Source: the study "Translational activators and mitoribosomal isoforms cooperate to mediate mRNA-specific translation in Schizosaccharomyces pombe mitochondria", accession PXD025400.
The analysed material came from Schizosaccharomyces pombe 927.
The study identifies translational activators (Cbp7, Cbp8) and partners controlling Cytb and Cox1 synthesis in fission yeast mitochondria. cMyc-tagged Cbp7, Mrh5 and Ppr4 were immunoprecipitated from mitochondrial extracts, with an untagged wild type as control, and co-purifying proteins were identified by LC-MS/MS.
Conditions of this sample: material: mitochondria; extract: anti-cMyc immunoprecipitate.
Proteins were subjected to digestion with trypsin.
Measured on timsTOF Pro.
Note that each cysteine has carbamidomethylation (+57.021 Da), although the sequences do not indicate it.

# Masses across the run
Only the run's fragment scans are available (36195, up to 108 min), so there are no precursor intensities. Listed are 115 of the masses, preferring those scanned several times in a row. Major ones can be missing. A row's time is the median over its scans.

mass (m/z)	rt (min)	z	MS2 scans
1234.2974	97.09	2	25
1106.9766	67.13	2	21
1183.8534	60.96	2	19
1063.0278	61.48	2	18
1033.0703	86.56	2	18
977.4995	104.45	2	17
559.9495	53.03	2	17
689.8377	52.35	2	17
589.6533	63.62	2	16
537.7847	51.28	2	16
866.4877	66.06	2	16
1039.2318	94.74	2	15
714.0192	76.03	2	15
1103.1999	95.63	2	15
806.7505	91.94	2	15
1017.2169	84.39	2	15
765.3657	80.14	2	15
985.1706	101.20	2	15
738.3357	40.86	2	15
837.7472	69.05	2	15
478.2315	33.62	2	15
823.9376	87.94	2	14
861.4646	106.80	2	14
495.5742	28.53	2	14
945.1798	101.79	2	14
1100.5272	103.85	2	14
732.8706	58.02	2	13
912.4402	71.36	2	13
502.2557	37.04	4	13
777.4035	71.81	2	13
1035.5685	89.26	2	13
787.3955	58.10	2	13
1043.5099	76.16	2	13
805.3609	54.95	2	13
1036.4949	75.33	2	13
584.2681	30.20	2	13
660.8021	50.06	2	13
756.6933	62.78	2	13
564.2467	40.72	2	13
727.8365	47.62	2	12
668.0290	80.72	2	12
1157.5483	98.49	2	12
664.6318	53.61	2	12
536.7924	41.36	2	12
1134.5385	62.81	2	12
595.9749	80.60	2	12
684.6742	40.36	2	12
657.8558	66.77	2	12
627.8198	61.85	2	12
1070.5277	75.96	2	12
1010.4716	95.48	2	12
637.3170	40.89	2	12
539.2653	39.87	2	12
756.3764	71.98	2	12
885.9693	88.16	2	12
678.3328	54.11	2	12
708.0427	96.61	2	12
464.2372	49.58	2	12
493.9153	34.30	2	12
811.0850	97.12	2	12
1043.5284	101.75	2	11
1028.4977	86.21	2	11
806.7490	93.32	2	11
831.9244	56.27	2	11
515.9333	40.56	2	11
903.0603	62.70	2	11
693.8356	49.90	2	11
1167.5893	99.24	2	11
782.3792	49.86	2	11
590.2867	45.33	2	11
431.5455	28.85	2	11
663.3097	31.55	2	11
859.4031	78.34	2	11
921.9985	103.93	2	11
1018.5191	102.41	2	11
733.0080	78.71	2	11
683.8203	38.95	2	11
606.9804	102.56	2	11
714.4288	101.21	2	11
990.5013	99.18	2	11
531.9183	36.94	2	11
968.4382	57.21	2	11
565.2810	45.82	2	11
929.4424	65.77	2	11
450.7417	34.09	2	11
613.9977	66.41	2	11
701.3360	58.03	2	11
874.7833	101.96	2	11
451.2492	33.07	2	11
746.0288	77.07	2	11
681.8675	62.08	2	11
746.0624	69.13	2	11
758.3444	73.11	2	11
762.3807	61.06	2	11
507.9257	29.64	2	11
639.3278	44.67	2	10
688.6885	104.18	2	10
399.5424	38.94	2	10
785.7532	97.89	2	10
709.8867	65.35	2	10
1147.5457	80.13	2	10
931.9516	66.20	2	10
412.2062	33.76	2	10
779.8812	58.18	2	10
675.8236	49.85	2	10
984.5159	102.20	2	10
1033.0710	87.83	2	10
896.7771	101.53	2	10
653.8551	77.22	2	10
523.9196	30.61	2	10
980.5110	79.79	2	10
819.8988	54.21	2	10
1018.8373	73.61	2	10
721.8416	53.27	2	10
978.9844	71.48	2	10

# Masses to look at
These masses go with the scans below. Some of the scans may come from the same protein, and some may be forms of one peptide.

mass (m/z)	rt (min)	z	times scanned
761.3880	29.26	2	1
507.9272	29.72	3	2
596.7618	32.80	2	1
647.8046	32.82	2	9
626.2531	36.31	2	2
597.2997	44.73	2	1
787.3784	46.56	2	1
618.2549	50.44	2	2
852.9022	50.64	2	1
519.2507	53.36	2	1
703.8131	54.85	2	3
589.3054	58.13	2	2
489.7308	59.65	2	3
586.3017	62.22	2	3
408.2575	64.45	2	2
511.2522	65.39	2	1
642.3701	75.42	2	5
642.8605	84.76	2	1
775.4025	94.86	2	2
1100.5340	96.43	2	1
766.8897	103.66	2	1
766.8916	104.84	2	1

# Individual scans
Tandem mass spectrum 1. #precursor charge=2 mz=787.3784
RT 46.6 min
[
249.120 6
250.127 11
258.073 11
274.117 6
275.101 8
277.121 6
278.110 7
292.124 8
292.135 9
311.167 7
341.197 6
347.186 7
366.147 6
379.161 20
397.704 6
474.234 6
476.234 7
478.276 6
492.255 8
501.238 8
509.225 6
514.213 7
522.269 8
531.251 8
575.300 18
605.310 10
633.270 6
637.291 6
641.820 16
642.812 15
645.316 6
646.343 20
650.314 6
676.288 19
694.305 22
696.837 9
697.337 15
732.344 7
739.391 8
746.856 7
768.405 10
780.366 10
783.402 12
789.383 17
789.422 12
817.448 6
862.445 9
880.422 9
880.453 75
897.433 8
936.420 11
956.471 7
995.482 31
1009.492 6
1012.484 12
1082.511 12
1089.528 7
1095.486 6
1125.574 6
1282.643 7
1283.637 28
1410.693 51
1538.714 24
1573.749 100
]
Shortlist:
1. YQSLSDPHALDAEK - 0.99
Peak labels:
| m/z | ion |
|---|---|
| 274.117 | b2-H2O |
| 275.101 | b2-NH3 |
| 292.124 | b2 |
| 379.161 | b3 |
| 474.234 | b4-H2O |
| 575.300 | y5 |
| 641.820 | y12 2+ |
| 646.343 | y6 |
| 676.288 | b6-H2O |
| 694.305 | b6 |
| 696.837 | y13-H2O 2+ |
| 697.337 | y13-NH3 2+ |
| 783.402 | y7 |
| 862.445 | y8-H2O |
| 880.453 | y8 |
| 995.482 | y9 |
| 1082.511 | y10 |
| 1282.643 | y12 |
| 1410.693 | y13 |
| 1573.749 | p |

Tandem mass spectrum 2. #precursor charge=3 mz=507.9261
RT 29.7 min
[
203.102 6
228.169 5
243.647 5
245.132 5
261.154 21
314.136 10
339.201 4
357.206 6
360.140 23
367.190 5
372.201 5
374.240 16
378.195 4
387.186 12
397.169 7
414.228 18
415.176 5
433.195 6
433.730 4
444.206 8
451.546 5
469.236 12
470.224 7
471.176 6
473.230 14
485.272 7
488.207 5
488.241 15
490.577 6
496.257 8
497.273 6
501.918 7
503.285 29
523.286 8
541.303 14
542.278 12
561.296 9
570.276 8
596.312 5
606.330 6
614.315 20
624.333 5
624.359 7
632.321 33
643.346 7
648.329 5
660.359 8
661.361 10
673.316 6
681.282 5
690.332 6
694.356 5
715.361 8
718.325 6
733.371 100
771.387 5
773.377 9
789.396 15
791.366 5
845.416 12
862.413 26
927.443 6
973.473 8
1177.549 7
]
Shortlist:
1. VKETTTETEELNK - 0.99
Peak labels:
| m/z | ion |
|---|---|
| 203.102 | int TT |
| 228.169 | b2 |
| 261.154 | y2 |
| 339.201 | b3-H2O |
| 357.206 | b3 |
| 360.140 | int ETE |
| 367.190 | y6 2+ |
| 374.240 | y3 |
| 473.230 | y8-H2O 2+ |
| 485.272 | y4-H2O |
| 501.918 | p-H2O 3+ |
| 503.285 | y4 |
| 541.303 | b5-H2O |
| 542.278 | b5-NH3 |
| 614.315 | y5-H2O |
| 632.321 | y5 |
| 660.359 | b6 |
| 715.361 | y6-H2O |
| 733.371 | y6 |
| 771.387 | b7-H2O |
| 789.396 | b7 |
| 862.413 | y7 |

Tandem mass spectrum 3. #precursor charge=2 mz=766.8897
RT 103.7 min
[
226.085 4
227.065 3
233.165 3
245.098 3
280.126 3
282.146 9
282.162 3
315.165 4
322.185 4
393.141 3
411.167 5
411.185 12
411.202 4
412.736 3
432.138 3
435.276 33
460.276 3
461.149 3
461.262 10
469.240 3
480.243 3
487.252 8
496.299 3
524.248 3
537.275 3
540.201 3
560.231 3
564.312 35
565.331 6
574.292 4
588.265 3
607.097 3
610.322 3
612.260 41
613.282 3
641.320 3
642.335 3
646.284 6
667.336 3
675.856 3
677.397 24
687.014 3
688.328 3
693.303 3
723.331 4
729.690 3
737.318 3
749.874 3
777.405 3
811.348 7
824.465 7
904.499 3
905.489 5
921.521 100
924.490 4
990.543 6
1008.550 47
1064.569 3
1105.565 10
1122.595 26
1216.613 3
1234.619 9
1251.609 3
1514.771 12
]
Shortlist:
1. [-17.0265]-QAVENSPFLEIFR - 0.99
Peak labels:
| m/z | ion |
|---|---|
| 282.146 | b3 |
| 322.185 | y2 |
| 411.185 | b4 |
| 412.736 | y6 2+ |
| 435.276 | y3 |
| 461.262 | y7 2+ |
| 487.252 | int PFLE |
| 564.312 | y4 |
| 612.260 | b6 |
| 667.336 | y11-NH3 2+ |
| 675.856 | y11 2+ |
| 677.397 | y5 |
| 824.465 | y6 |
| 904.499 | y7-NH3 |
| 921.521 | y7 |
| 990.543 | y8-H2O |
| 1008.550 | y8 |
| 1105.565 | y9-NH3 |
| 1122.595 | y9 |
| 1234.619 | y10-NH3 |

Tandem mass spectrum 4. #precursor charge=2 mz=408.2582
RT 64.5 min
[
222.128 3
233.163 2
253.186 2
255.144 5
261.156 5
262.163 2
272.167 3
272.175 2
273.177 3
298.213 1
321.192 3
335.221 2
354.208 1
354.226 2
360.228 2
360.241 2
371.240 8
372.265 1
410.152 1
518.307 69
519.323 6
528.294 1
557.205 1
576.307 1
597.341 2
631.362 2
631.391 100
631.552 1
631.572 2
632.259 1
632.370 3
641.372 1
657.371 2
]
Shortlist:
1. AILFVPR - 0.98
Peak labels:
| m/z | ion |
|---|---|
| 255.144 | y2-NH3 |
| 272.175 | y2 |
| 298.213 | b3 |
| 360.228 | int LFV |
| 371.240 | y3 |
| 518.307 | y4 |
| 631.391 | y5 |

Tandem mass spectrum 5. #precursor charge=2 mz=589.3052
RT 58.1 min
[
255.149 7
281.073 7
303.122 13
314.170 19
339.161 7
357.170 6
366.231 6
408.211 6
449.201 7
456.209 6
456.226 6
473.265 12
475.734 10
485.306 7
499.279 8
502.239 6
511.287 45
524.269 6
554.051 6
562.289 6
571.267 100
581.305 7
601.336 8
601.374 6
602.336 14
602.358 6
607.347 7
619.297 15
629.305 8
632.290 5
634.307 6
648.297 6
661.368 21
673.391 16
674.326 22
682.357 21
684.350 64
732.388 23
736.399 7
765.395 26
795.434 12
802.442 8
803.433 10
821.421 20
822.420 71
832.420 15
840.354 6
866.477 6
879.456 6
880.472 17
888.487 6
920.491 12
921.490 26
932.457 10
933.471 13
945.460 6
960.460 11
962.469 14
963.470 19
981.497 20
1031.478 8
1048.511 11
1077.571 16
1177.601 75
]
Shortlist:
1. RAPMDLFEAK - 0.98
Peak labels:
| m/z | ion |
|---|---|
| 475.734 | y8 2+ |
| 571.267 | b5 |
| 607.347 | y5 |
| 684.350 | b6 |
| 932.457 | y8-H2O |
| 960.460 | b8 |
| 1031.478 | b9 |
| 1177.601 | p |

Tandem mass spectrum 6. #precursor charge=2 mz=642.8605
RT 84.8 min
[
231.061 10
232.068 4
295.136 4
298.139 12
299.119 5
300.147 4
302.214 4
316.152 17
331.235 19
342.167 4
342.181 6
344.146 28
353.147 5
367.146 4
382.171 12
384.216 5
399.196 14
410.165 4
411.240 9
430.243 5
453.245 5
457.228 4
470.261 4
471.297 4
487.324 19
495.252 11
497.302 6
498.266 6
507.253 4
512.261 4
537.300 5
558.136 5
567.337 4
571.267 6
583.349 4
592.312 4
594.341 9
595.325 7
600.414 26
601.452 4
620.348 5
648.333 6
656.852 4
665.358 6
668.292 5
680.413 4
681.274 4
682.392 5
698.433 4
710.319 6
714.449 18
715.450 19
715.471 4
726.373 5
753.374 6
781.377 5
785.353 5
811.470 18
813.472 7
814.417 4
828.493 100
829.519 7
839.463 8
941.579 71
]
Shortlist:
1. N[+0.9840]DLINNLGVIAK - 0.98
Peak labels:
| m/z | ion |
|---|---|
| 231.061 | b2 |
| 316.152 | a3 |
| 331.235 | y3 |
| 344.146 | b3 |
| 399.196 | int NNLG |
| 457.228 | b4 |
| 471.297 | y9 2+ |
| 487.324 | y5 |
| 571.267 | b5 |
| 600.414 | y6 |
| 668.292 | b6-NH3 |
| 714.449 | y7 |
| 781.377 | b7-NH3 |
| 811.470 | y8-NH3 |
| 828.493 | y8 |
| 941.579 | y9 |

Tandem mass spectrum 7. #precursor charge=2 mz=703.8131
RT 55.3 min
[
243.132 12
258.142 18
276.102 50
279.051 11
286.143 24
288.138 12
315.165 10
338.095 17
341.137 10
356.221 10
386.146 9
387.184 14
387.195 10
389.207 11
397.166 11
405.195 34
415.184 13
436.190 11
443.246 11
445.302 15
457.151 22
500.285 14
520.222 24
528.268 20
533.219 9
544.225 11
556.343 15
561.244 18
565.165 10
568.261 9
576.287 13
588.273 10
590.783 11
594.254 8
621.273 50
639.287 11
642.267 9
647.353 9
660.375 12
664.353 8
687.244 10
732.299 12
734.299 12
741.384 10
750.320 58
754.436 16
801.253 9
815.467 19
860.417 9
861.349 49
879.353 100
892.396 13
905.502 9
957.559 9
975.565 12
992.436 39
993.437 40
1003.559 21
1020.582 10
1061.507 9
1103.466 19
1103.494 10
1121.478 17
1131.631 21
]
Shortlist:
1. DGLELEETDEEK - 0.99
Peak labels:
| m/z | ion |
|---|---|
| 243.132 | int LE |
| 258.142 | a3 |
| 286.143 | b3 |
| 387.184 | y3-H2O |
| 397.166 | b4-H2O |
| 405.195 | y3 |
| 415.184 | b4 |
| 520.222 | y4 |
| 528.268 | b5 |
| 561.244 | y9 2+ |
| 621.273 | y5 |
| 639.287 | b6-H2O |
| 732.299 | y6-H2O |
| 750.320 | y6 |
| 861.349 | y7-H2O |
| 879.353 | y7 |
| 992.436 | y8 |
| 993.437 | y8 isotope |
| 1103.466 | y9-H2O |
| 1121.478 | y9 |

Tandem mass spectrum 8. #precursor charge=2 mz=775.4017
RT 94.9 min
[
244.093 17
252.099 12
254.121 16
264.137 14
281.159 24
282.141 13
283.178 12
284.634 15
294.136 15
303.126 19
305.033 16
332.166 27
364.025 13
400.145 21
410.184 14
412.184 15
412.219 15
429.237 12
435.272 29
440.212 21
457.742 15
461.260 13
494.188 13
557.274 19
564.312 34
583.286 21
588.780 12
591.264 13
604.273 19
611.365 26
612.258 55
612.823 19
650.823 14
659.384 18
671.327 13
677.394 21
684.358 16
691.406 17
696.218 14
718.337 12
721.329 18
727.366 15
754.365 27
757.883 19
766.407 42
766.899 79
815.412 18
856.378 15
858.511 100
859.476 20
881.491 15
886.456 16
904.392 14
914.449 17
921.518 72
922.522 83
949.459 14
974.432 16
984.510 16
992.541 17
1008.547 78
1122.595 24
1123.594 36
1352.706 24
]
Compared with scan 3, the neutral mass is about 17.02 Da heavier. Recurring here: scan 3's y3, y4, y5, y7, y7 2+, y8 and y9.
Shortlist:
1. QAVENSPFLEIFR - 0.99
Peak labels:
| m/z | ion |
|---|---|
| 281.159 | b3-H2O |
| 282.141 | b3-NH3 |
| 435.272 | y3 |
| 461.260 | y7 2+ |
| 564.312 | y4 |
| 612.258 | b6-NH3 |
| 659.384 | y5-H2O |
| 677.394 | y5 |
| 766.407 | p-H2O 2+ |
| 766.899 | p-NH3 2+ |
| 856.378 | b8-NH3 |
| 921.518 | y7 |
| 922.522 | y7 isotope |
| 1008.547 | y8 |
| 1122.595 | y9 |

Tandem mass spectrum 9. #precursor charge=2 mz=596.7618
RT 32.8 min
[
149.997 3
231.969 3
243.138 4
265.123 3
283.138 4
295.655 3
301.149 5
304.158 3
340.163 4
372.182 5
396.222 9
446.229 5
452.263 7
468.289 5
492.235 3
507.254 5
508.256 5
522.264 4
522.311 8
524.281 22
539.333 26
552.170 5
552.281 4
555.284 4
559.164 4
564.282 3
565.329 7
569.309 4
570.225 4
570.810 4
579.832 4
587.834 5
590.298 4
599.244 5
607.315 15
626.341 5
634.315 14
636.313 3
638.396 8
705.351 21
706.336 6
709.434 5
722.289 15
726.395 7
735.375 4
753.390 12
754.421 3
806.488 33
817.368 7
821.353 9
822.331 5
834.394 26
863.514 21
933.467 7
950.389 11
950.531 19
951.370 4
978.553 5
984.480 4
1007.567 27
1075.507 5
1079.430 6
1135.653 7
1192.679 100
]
Shortlist:
1. IEEVDDESEK - 0.90
Peak labels:
| m/z | ion |
|---|---|
| 243.138 | b2 |
| 372.182 | b3 |
| 492.235 | y4 |
| 722.289 | y6 |
| 821.353 | y7 |
| 950.389 | y8 |
| 1079.430 | y9 |

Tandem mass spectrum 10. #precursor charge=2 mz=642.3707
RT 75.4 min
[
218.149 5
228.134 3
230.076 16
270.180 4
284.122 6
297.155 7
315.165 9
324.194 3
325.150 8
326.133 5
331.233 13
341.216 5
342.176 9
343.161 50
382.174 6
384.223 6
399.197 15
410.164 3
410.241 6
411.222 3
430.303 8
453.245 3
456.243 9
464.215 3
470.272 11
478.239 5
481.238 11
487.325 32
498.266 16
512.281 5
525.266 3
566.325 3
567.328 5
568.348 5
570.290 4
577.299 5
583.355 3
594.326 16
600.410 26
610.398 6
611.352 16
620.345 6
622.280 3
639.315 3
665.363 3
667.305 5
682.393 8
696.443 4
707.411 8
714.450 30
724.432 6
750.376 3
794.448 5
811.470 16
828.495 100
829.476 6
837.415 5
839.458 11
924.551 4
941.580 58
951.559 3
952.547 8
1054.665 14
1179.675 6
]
Relative to scan 6, this peptide measures about 0.98 Da lighter. Recurring here: that scan's y3, y5, y6, y7, y8 and y9. Moved by the same mass: scan 6's b2 to 230.076, b3 to 343.161, b4 to 456.243, b5 to 570.290.
Shortlist:
1. NDLINNLGVIAK - 0.99
Peak labels:
| m/z | ion |
|---|---|
| 218.149 | y2 |
| 228.134 | int IN |
| 230.076 | b2 |
| 270.180 | int LGV |
| 315.165 | a3 |
| 325.150 | b3-H2O |
| 326.133 | b3-NH3 |
| 331.233 | y3 |
| 341.216 | int LIN |
| 342.176 | int INN |
| 343.161 | b3 |
| 384.223 | int NLGV |
| 399.197 | int NNLG |
| 430.303 | y4 |
| 456.243 | b4 |
| 487.325 | y5 |
| 570.290 | b5 |
| 600.410 | y6 |
| 667.305 | b6-NH3 |
| 714.450 | y7 |
| 811.470 | y8-NH3 |
| 828.495 | y8 |
| 837.415 | b8-NH3 |
| 924.551 | y9-NH3 |
| 941.580 | y9 |
| 1054.665 | y10 |

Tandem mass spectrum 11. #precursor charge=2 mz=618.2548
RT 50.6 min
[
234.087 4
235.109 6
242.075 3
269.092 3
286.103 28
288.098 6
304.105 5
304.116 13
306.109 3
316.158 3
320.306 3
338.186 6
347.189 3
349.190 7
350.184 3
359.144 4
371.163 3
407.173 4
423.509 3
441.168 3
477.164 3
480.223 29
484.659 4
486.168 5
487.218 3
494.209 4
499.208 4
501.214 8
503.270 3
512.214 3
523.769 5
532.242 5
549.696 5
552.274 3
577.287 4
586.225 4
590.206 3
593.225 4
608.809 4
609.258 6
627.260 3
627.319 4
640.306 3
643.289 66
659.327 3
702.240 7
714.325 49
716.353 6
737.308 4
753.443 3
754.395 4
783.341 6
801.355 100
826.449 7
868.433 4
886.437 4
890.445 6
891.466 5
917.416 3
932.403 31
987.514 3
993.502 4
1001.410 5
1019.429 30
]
Shortlist:
1. DTSMSAYMSSR - 0.99
Peak labels:
| m/z | ion |
|---|---|
| 235.109 | int AY |
| 286.103 | b3-H2O |
| 304.116 | b3 |
| 480.223 | y4 |
| 501.214 | y9-H2O 2+ |
| 593.225 | b6 |
| 609.258 | p-H2O 2+ |
| 643.289 | y5 |
| 714.325 | y6 |
| 783.341 | y7-H2O |
| 801.355 | y7 |
| 932.403 | y8 |
| 1001.410 | y9-H2O |
| 1019.429 | y9 |

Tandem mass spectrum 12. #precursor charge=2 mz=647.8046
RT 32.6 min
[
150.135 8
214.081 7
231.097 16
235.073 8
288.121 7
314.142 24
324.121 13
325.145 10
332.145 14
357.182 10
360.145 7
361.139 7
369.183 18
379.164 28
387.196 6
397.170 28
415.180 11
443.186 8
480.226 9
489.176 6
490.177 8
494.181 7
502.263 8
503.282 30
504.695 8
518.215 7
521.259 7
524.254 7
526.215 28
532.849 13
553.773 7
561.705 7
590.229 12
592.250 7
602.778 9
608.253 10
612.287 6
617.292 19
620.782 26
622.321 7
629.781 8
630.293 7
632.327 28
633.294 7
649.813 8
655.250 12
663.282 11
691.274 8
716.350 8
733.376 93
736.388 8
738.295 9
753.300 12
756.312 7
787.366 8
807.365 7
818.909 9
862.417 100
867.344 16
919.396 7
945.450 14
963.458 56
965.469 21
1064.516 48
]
Against scan 2, the neutral mass is about 227.16 Da lighter. The peaks in common include that scan's y4, y5, y6 and y7.
Shortlist:
1. ETTTETEELNK - 0.99
Peak labels:
| m/z | ion |
|---|---|
| 231.097 | b2 |
| 332.145 | b3 |
| 415.180 | b4-H2O |
| 503.282 | y4 |
| 524.254 | y9-NH3 2+ |
| 632.327 | y5 |
| 663.282 | b6 |
| 716.350 | y6-NH3 |
| 733.376 | y6 |
| 862.417 | y7 |
| 945.450 | y8-H2O |
| 963.458 | y8 |
| 1064.516 | y9 |

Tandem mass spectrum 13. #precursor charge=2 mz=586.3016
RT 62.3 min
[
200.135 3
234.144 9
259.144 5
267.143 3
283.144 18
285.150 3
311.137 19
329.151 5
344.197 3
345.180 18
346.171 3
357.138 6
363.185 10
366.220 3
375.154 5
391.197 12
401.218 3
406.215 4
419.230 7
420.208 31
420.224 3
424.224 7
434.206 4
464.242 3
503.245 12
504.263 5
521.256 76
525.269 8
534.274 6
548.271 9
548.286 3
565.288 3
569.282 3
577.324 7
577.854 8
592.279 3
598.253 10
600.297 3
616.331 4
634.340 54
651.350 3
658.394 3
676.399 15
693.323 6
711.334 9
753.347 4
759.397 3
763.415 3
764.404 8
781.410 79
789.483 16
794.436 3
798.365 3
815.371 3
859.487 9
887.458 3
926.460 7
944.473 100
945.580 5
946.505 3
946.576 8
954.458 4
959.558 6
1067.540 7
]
Shortlist:
1. NIYFITGESK - 0.99
Peak labels:
| m/z | ion |
|---|---|
| 234.144 | y2 |
| 283.144 | int YF-CO |
| 311.137 | int YF |
| 345.180 | y3-H2O |
| 363.185 | y3 |
| 391.197 | b3 |
| 419.230 | int FITG |
| 420.208 | y4 |
| 424.224 | int IYF |
| 503.245 | y5-H2O |
| 521.256 | y5 |
| 525.269 | int YFIT |
| 616.331 | y6-H2O |
| 634.340 | y6 |
| 651.350 | b5 |
| 781.410 | y7 |
| 926.460 | y8-H2O |
| 944.473 | y8 |

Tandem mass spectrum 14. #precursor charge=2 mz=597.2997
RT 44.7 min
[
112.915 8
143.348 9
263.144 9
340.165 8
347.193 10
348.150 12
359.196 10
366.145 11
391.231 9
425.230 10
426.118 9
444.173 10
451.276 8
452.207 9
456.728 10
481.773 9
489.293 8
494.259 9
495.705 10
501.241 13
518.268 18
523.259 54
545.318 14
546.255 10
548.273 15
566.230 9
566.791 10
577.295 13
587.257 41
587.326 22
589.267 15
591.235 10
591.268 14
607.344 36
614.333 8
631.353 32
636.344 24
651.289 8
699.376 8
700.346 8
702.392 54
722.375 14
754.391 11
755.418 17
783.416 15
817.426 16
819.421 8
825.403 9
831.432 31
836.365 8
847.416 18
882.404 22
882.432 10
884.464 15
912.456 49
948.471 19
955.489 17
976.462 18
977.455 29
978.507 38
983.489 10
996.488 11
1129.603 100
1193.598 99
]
Compared with scan 5, this peptide measures about 15.99 Da heavier. The peaks in common include scan 5's y5. Shifted by that mass: scan 5's b5 to 587.257, b6 to 700.346, b8 to 976.462.
Shortlist:
1. RAPM[+15.9949]DLFEAK - 0.90
Peak labels:
| m/z | ion |
|---|---|
| 347.193 | y3 |
| 494.259 | y4 |
| 523.259 | b5-CH4SO |
| 587.257 | b5 |
| 607.344 | y5 |
| 636.344 | b6-CH4SO |
| 700.346 | b6 |
| 722.375 | y6 |
| 783.416 | b7-CH4SO |
| 819.421 | a7 |
| 847.416 | b7 |
| 912.456 | b8-CH4SO |
| 976.462 | b8 |
| 1193.598 | p |

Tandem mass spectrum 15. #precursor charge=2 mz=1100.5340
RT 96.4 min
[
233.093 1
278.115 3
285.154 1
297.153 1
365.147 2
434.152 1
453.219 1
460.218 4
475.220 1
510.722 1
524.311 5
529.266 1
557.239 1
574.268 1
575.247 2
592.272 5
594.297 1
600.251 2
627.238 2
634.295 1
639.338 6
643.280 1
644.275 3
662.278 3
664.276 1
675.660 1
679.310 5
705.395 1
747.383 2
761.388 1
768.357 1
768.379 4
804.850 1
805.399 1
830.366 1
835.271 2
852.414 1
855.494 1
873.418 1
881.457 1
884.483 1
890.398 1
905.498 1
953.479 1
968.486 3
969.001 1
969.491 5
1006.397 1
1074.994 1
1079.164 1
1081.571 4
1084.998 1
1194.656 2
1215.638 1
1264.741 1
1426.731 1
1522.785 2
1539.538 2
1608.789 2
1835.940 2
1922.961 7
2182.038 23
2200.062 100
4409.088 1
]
Shortlist:
1. YNSLNSPDDLISLEDYITK - 0.99
Peak labels:
| m/z | ion |
|---|---|
| 278.115 | b2 |
| 365.147 | b3 |
| 460.218 | b4-H2O |
| 524.311 | y4 |
| 574.268 | b5-H2O |
| 575.247 | b5-NH3 |
| 592.272 | b5 |
| 639.338 | y5 |
| 662.278 | b6-NH3 |
| 679.310 | b6 |
| 761.388 | y13 2+ |
| 768.379 | y6 |
| 881.457 | y7 |
| 953.479 | y17-NH3 2+ |
| 968.486 | y8 |
| 1006.397 | b9 |
| 1081.571 | y9 |
| 1194.656 | y10 |
| 1608.789 | y14 |
| 1835.940 | y16 |
| 1922.961 | y17 |
| 2200.062 | p |

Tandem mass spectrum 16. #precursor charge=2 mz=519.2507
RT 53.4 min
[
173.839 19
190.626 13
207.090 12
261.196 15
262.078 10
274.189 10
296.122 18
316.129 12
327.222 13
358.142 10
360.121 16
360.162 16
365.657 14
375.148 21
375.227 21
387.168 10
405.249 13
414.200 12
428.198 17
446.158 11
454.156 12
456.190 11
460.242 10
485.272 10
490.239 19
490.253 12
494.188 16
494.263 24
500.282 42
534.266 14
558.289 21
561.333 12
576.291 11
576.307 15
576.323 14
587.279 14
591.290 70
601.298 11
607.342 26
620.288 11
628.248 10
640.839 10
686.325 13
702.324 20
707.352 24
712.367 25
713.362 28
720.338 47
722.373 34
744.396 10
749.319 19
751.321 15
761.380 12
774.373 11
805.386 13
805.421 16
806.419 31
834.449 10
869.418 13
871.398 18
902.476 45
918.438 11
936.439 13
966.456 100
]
Compared with scan 14, the neutral mass is about 156.10 Da lighter. The peaks in common include that scan's y4, y5 and y6.
Shortlist:
1. APM[+15.9949]DLFEAK - 0.99
Peak labels:
| m/z | ion |
|---|---|
| 316.129 | b3 |
| 494.263 | y4 |
| 607.342 | y5 |
| 722.373 | y6 |
| 869.418 | y7 |
| 966.456 | y8 |

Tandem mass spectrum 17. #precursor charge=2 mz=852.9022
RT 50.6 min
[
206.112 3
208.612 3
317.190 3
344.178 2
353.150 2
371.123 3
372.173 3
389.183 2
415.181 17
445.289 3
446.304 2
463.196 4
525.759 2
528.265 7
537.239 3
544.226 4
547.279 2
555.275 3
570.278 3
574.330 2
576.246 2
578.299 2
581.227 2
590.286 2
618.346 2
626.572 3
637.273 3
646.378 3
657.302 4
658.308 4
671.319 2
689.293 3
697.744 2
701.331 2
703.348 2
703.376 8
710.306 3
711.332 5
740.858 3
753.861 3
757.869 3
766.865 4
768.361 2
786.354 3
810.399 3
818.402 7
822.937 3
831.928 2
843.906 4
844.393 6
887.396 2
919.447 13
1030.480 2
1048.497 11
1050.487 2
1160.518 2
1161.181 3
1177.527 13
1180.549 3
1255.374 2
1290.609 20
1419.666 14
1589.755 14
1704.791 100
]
Against scan 7, the neutral mass is about 298.18 Da heavier. Shared peaks include that scan's b4 and b5. Shifted by that mass: that scan's y3 to 703.376 (y6 here), y4 to 818.402 (y7 here), y5 to 919.447 (y8 here), y6 to 1048.497 (y9 here), y7 to 1177.527 (y10 here).
Shortlist:
1. DGLELEETDEEKAAR - 0.99
Peak labels:
| m/z | ion |
|---|---|
| 317.190 | y3 |
| 372.173 | int ELE |
| 415.181 | b4 |
| 445.289 | y4 |
| 528.265 | b5 |
| 574.330 | y5 |
| 657.302 | b6 |
| 701.331 | y12-H2O 2+ |
| 703.376 | y6 |
| 757.869 | y13-H2O 2+ |
| 766.865 | y13 2+ |
| 786.354 | b7 |
| 818.402 | y7 |
| 843.906 | p-H2O 2+ |
| 844.393 | p-NH3 2+ |
| 887.396 | b8 |
| 919.447 | y8 |
| 1030.480 | y9-H2O |
| 1048.497 | y9 |
| 1160.518 | y10-NH3 |
| 1177.527 | y10 |
| 1290.609 | y11 |
| 1419.666 | y12 |
| 1589.755 | y14 |
| 1704.791 | p |

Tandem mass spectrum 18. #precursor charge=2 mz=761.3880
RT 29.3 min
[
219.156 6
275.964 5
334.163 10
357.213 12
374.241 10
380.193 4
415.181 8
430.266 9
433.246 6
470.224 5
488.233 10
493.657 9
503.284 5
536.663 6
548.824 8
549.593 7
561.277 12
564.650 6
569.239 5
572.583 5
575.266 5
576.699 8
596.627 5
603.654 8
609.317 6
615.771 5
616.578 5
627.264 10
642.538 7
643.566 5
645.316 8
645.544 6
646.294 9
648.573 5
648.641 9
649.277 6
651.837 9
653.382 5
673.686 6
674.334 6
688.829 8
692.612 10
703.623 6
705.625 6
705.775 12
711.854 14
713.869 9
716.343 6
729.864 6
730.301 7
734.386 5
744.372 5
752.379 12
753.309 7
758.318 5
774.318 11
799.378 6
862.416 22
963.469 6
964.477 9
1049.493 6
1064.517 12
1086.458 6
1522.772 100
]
Same neutral mass as scan 2, at another charge and at about the same time. Shared peaks include that scan's b3, y3, y4 and y7.
Shortlist:
1. VKETTTETEELNK - 0.99
Peak labels:
| m/z | ion |
|---|---|
| 357.213 | b3 |
| 374.241 | y3 |
| 503.284 | y4 |
| 711.854 | y12 2+ |
| 716.343 | y6-NH3 |
| 752.379 | p-H2O 2+ |
| 862.416 | y7 |
| 963.469 | y8 |
| 1064.517 | y9 |

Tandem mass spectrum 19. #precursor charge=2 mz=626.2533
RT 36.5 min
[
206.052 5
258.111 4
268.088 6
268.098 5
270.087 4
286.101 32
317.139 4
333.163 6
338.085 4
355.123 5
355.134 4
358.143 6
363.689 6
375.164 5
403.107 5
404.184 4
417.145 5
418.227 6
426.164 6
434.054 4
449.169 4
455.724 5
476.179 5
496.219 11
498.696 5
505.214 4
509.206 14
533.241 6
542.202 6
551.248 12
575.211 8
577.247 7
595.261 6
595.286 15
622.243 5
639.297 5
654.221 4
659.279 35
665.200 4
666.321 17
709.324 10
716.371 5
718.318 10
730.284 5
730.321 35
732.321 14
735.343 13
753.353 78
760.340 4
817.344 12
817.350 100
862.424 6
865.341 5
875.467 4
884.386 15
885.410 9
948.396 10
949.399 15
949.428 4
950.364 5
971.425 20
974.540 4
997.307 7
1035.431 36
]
Against scan 11, this peptide measures about 16.00 Da heavier. Moved by the same mass: scan 11's y4 to 496.219, y5 to 659.279, y6 to 730.321, y7 to 817.350, y8 to 948.396.
Shortlist:
1. DTSMSAYM[+15.9949]SSR - 0.99
Peak labels:
| m/z | ion |
|---|---|
| 286.101 | b3-H2O |
| 417.145 | b4-H2O |
| 496.219 | y4 |
| 509.206 | y9-H2O 2+ |
| 575.211 | b6-H2O |
| 595.286 | y5-CH4SO |
| 659.279 | y5 |
| 666.321 | y6-CH4SO |
| 730.321 | y6 |
| 753.353 | y7-CH4SO |
| 817.350 | y7 |
| 948.396 | y8 |
| 971.425 | y9-CH4SO |
| 1035.431 | y9 |

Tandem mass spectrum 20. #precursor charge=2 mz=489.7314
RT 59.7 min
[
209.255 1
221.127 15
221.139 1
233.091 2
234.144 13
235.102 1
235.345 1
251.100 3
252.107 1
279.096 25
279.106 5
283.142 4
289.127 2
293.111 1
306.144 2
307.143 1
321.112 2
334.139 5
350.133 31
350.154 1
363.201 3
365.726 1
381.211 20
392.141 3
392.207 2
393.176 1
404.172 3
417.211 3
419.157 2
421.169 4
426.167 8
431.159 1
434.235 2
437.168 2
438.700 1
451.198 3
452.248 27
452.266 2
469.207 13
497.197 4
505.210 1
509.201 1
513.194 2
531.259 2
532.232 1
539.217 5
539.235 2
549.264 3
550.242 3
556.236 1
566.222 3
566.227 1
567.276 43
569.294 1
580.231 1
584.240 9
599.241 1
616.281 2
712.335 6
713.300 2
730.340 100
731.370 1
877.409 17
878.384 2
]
Shortlist:
1. TFYDAFSK - 0.99
Peak labels:
| m/z | ion |
|---|---|
| 221.127 | a2 |
| 234.144 | y2 |
| 251.100 | int YD-CO |
| 279.096 | int YD |
| 306.144 | int AFS |
| 334.139 | int DAF |
| 350.133 | int YDA |
| 363.201 | y3-H2O |
| 381.211 | y3 |
| 421.169 | int DAFS |
| 426.167 | int FYD |
| 434.235 | y4-H2O |
| 452.248 | y4 |
| 509.201 | b4-H2O |
| 549.264 | y5-H2O |
| 550.242 | y5-NH3 |
| 567.276 | y5 |
| 580.231 | b5-H2O |
| 712.335 | y6-H2O |
| 730.340 | y6 |
| 877.409 | y7 |

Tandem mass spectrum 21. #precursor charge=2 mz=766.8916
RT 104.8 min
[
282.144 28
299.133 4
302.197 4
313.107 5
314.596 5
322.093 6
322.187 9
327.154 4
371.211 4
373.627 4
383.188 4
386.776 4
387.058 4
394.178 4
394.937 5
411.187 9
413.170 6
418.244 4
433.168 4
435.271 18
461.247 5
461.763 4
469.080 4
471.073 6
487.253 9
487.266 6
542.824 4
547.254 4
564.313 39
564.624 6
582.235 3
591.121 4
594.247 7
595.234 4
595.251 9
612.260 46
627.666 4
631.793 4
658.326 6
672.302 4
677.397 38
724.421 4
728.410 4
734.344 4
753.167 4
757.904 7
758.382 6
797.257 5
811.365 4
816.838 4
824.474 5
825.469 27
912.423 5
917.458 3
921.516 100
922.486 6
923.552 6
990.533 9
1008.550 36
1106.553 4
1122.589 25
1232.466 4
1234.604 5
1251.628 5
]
Same precursor as scan 3. Shared peaks include scan 3's b6, y2, y3, y4, y5, y7, y8 and y9.
Shortlist:
1. [-17.0265]-QAVENSPFLEIFR - 0.99
Peak labels:
| m/z | ion |
|---|---|
| 282.144 | b3 |
| 299.133 | int NSP |
| 322.187 | y2 |
| 411.187 | b4 |
| 418.244 | y3-NH3 |
| 435.271 | y3 |
| 487.253 | int PFLE |
| 564.313 | y4 |
| 594.247 | b6-H2O |
| 595.234 | b6-NH3 |
| 612.260 | b6 |
| 677.397 | y5 |
| 758.382 | p-NH3 2+ |
| 921.516 | y7 |
| 990.533 | y8-H2O |
| 1008.550 | y8 |
| 1122.589 | y9 |
| 1234.604 | y10-NH3 |
| 1251.628 | y10 |

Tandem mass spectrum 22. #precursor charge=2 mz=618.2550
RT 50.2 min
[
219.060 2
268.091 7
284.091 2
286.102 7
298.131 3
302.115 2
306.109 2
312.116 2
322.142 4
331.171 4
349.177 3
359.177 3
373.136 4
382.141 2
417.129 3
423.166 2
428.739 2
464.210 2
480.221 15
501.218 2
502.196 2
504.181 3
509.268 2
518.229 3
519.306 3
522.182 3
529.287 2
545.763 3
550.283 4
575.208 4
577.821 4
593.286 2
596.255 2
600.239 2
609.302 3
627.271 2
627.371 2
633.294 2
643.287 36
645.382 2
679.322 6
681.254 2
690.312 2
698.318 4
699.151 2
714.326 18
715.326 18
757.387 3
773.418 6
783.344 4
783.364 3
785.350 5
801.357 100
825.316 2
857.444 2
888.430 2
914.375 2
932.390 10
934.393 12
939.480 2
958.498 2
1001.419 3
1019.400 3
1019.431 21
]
The same precursor as scan 11 and at about the same time. Shared peaks include scan 11's y4, y5, y6, y7, y8 and y9.
Shortlist:
1. DTSMSAYMSSR - 0.99
Peak labels:
| m/z | ion |
|---|---|
| 286.102 | b3-H2O |
| 306.109 | int SMS |
| 322.142 | y5 2+ |
| 331.171 | y3-H2O |
| 349.177 | y3 |
| 382.141 | int YMS |
| 480.221 | y4 |
| 501.218 | y9-H2O 2+ |
| 504.181 | b5-H2O |
| 522.182 | b5 |
| 575.208 | b6-H2O |
| 643.287 | y5 |
| 714.326 | y6 |
| 783.344 | y7-H2O |
| 801.357 | y7 |
| 914.375 | y8-H2O |
| 932.390 | y8 |
| 1001.419 | y9-H2O |
| 1019.431 | y9 |

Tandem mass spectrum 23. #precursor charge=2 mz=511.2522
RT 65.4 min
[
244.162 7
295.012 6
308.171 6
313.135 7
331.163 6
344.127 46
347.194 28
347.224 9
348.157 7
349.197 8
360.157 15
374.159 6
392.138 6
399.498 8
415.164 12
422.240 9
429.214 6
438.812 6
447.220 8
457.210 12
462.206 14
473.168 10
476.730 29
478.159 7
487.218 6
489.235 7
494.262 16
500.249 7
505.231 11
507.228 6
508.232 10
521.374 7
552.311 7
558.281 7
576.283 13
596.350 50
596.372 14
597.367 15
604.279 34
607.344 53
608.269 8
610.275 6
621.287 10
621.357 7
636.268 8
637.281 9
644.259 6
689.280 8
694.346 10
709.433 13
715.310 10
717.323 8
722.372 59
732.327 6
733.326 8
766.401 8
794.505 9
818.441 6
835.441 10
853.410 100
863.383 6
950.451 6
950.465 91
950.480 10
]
Relative to scan 16, the neutral mass is about 16.00 Da lighter. Shared peaks include that scan's y4, y5 and y6. Shifted by that mass: that scan's y7 to 853.410, y8 to 950.465.
Shortlist:
1. APMDLFEAK - 0.99
Peak labels:
| m/z | ion |
|---|---|
| 344.127 | int PMD |
| 347.194 | y3 |
| 348.157 | int FEA |
| 360.157 | int MDL |
| 415.164 | b4 |
| 457.210 | int PMDL |
| 494.262 | y4 |
| 505.231 | int DLFE |
| 507.228 | int MDLF |
| 604.279 | int PMDLF |
| 607.344 | y5 |
| 722.372 | y6 |
| 733.326 | int PMDLFE |
| 853.410 | y7 |
| 950.465 | y8 |

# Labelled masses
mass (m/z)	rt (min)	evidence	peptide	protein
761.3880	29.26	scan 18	VKETTTETEELNK	swo1
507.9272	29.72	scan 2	VKETTTETEELNK	swo1
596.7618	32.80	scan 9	IEEVDDESEK	swo1
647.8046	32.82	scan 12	ETTTETEELNK	swo1
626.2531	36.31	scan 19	DTSMSAYM[+15.9949]SSR	swo1
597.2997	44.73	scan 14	RAPM[+15.9949]DLFEAK	swo1
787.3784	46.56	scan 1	YQSLSDPHALDAEK	swo1
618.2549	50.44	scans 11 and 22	DTSMSAYMSSR	swo1
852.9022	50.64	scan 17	DGLELEETDEEKAAR	swo1
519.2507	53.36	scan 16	APM[+15.9949]DLFEAK	swo1
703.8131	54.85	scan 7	DGLELEETDEEK	swo1
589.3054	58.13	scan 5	RAPMDLFEAK	swo1
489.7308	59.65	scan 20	TFYDAFSK	swo1
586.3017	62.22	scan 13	NIYFITGESK	swo1
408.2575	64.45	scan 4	AILFVPR	swo1
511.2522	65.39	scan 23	APMDLFEAK	swo1
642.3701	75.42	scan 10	NDLINNLGVIAK	swo1
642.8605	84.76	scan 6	N[+0.9840]DLINNLGVIAK	swo1
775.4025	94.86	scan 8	QAVENSPFLEIFR	swo1
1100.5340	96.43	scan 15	YNSLNSPDDLISLEDYITK	swo1
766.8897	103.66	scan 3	[-17.0265]-QAVENSPFLEIFR	swo1
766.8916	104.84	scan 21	[-17.0265]-QAVENSPFLEIFR	swo1

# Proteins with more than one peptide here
- Scans 1, 2, 3, 4, 5, 6, 7, 8, 9, 10, 11, 12, 13, 14, 15, 16, 17, 18, 19, 20, 21, 22 and 23: 15 peptides of Heat shock protein 90 homolog (swo1, P41887). These scans cover residues 48-61, 88-99, 238-247, 255-267, 314-330, 411-418, 440-458, 465-487, 522-536 and 596-606 of its 704 residues.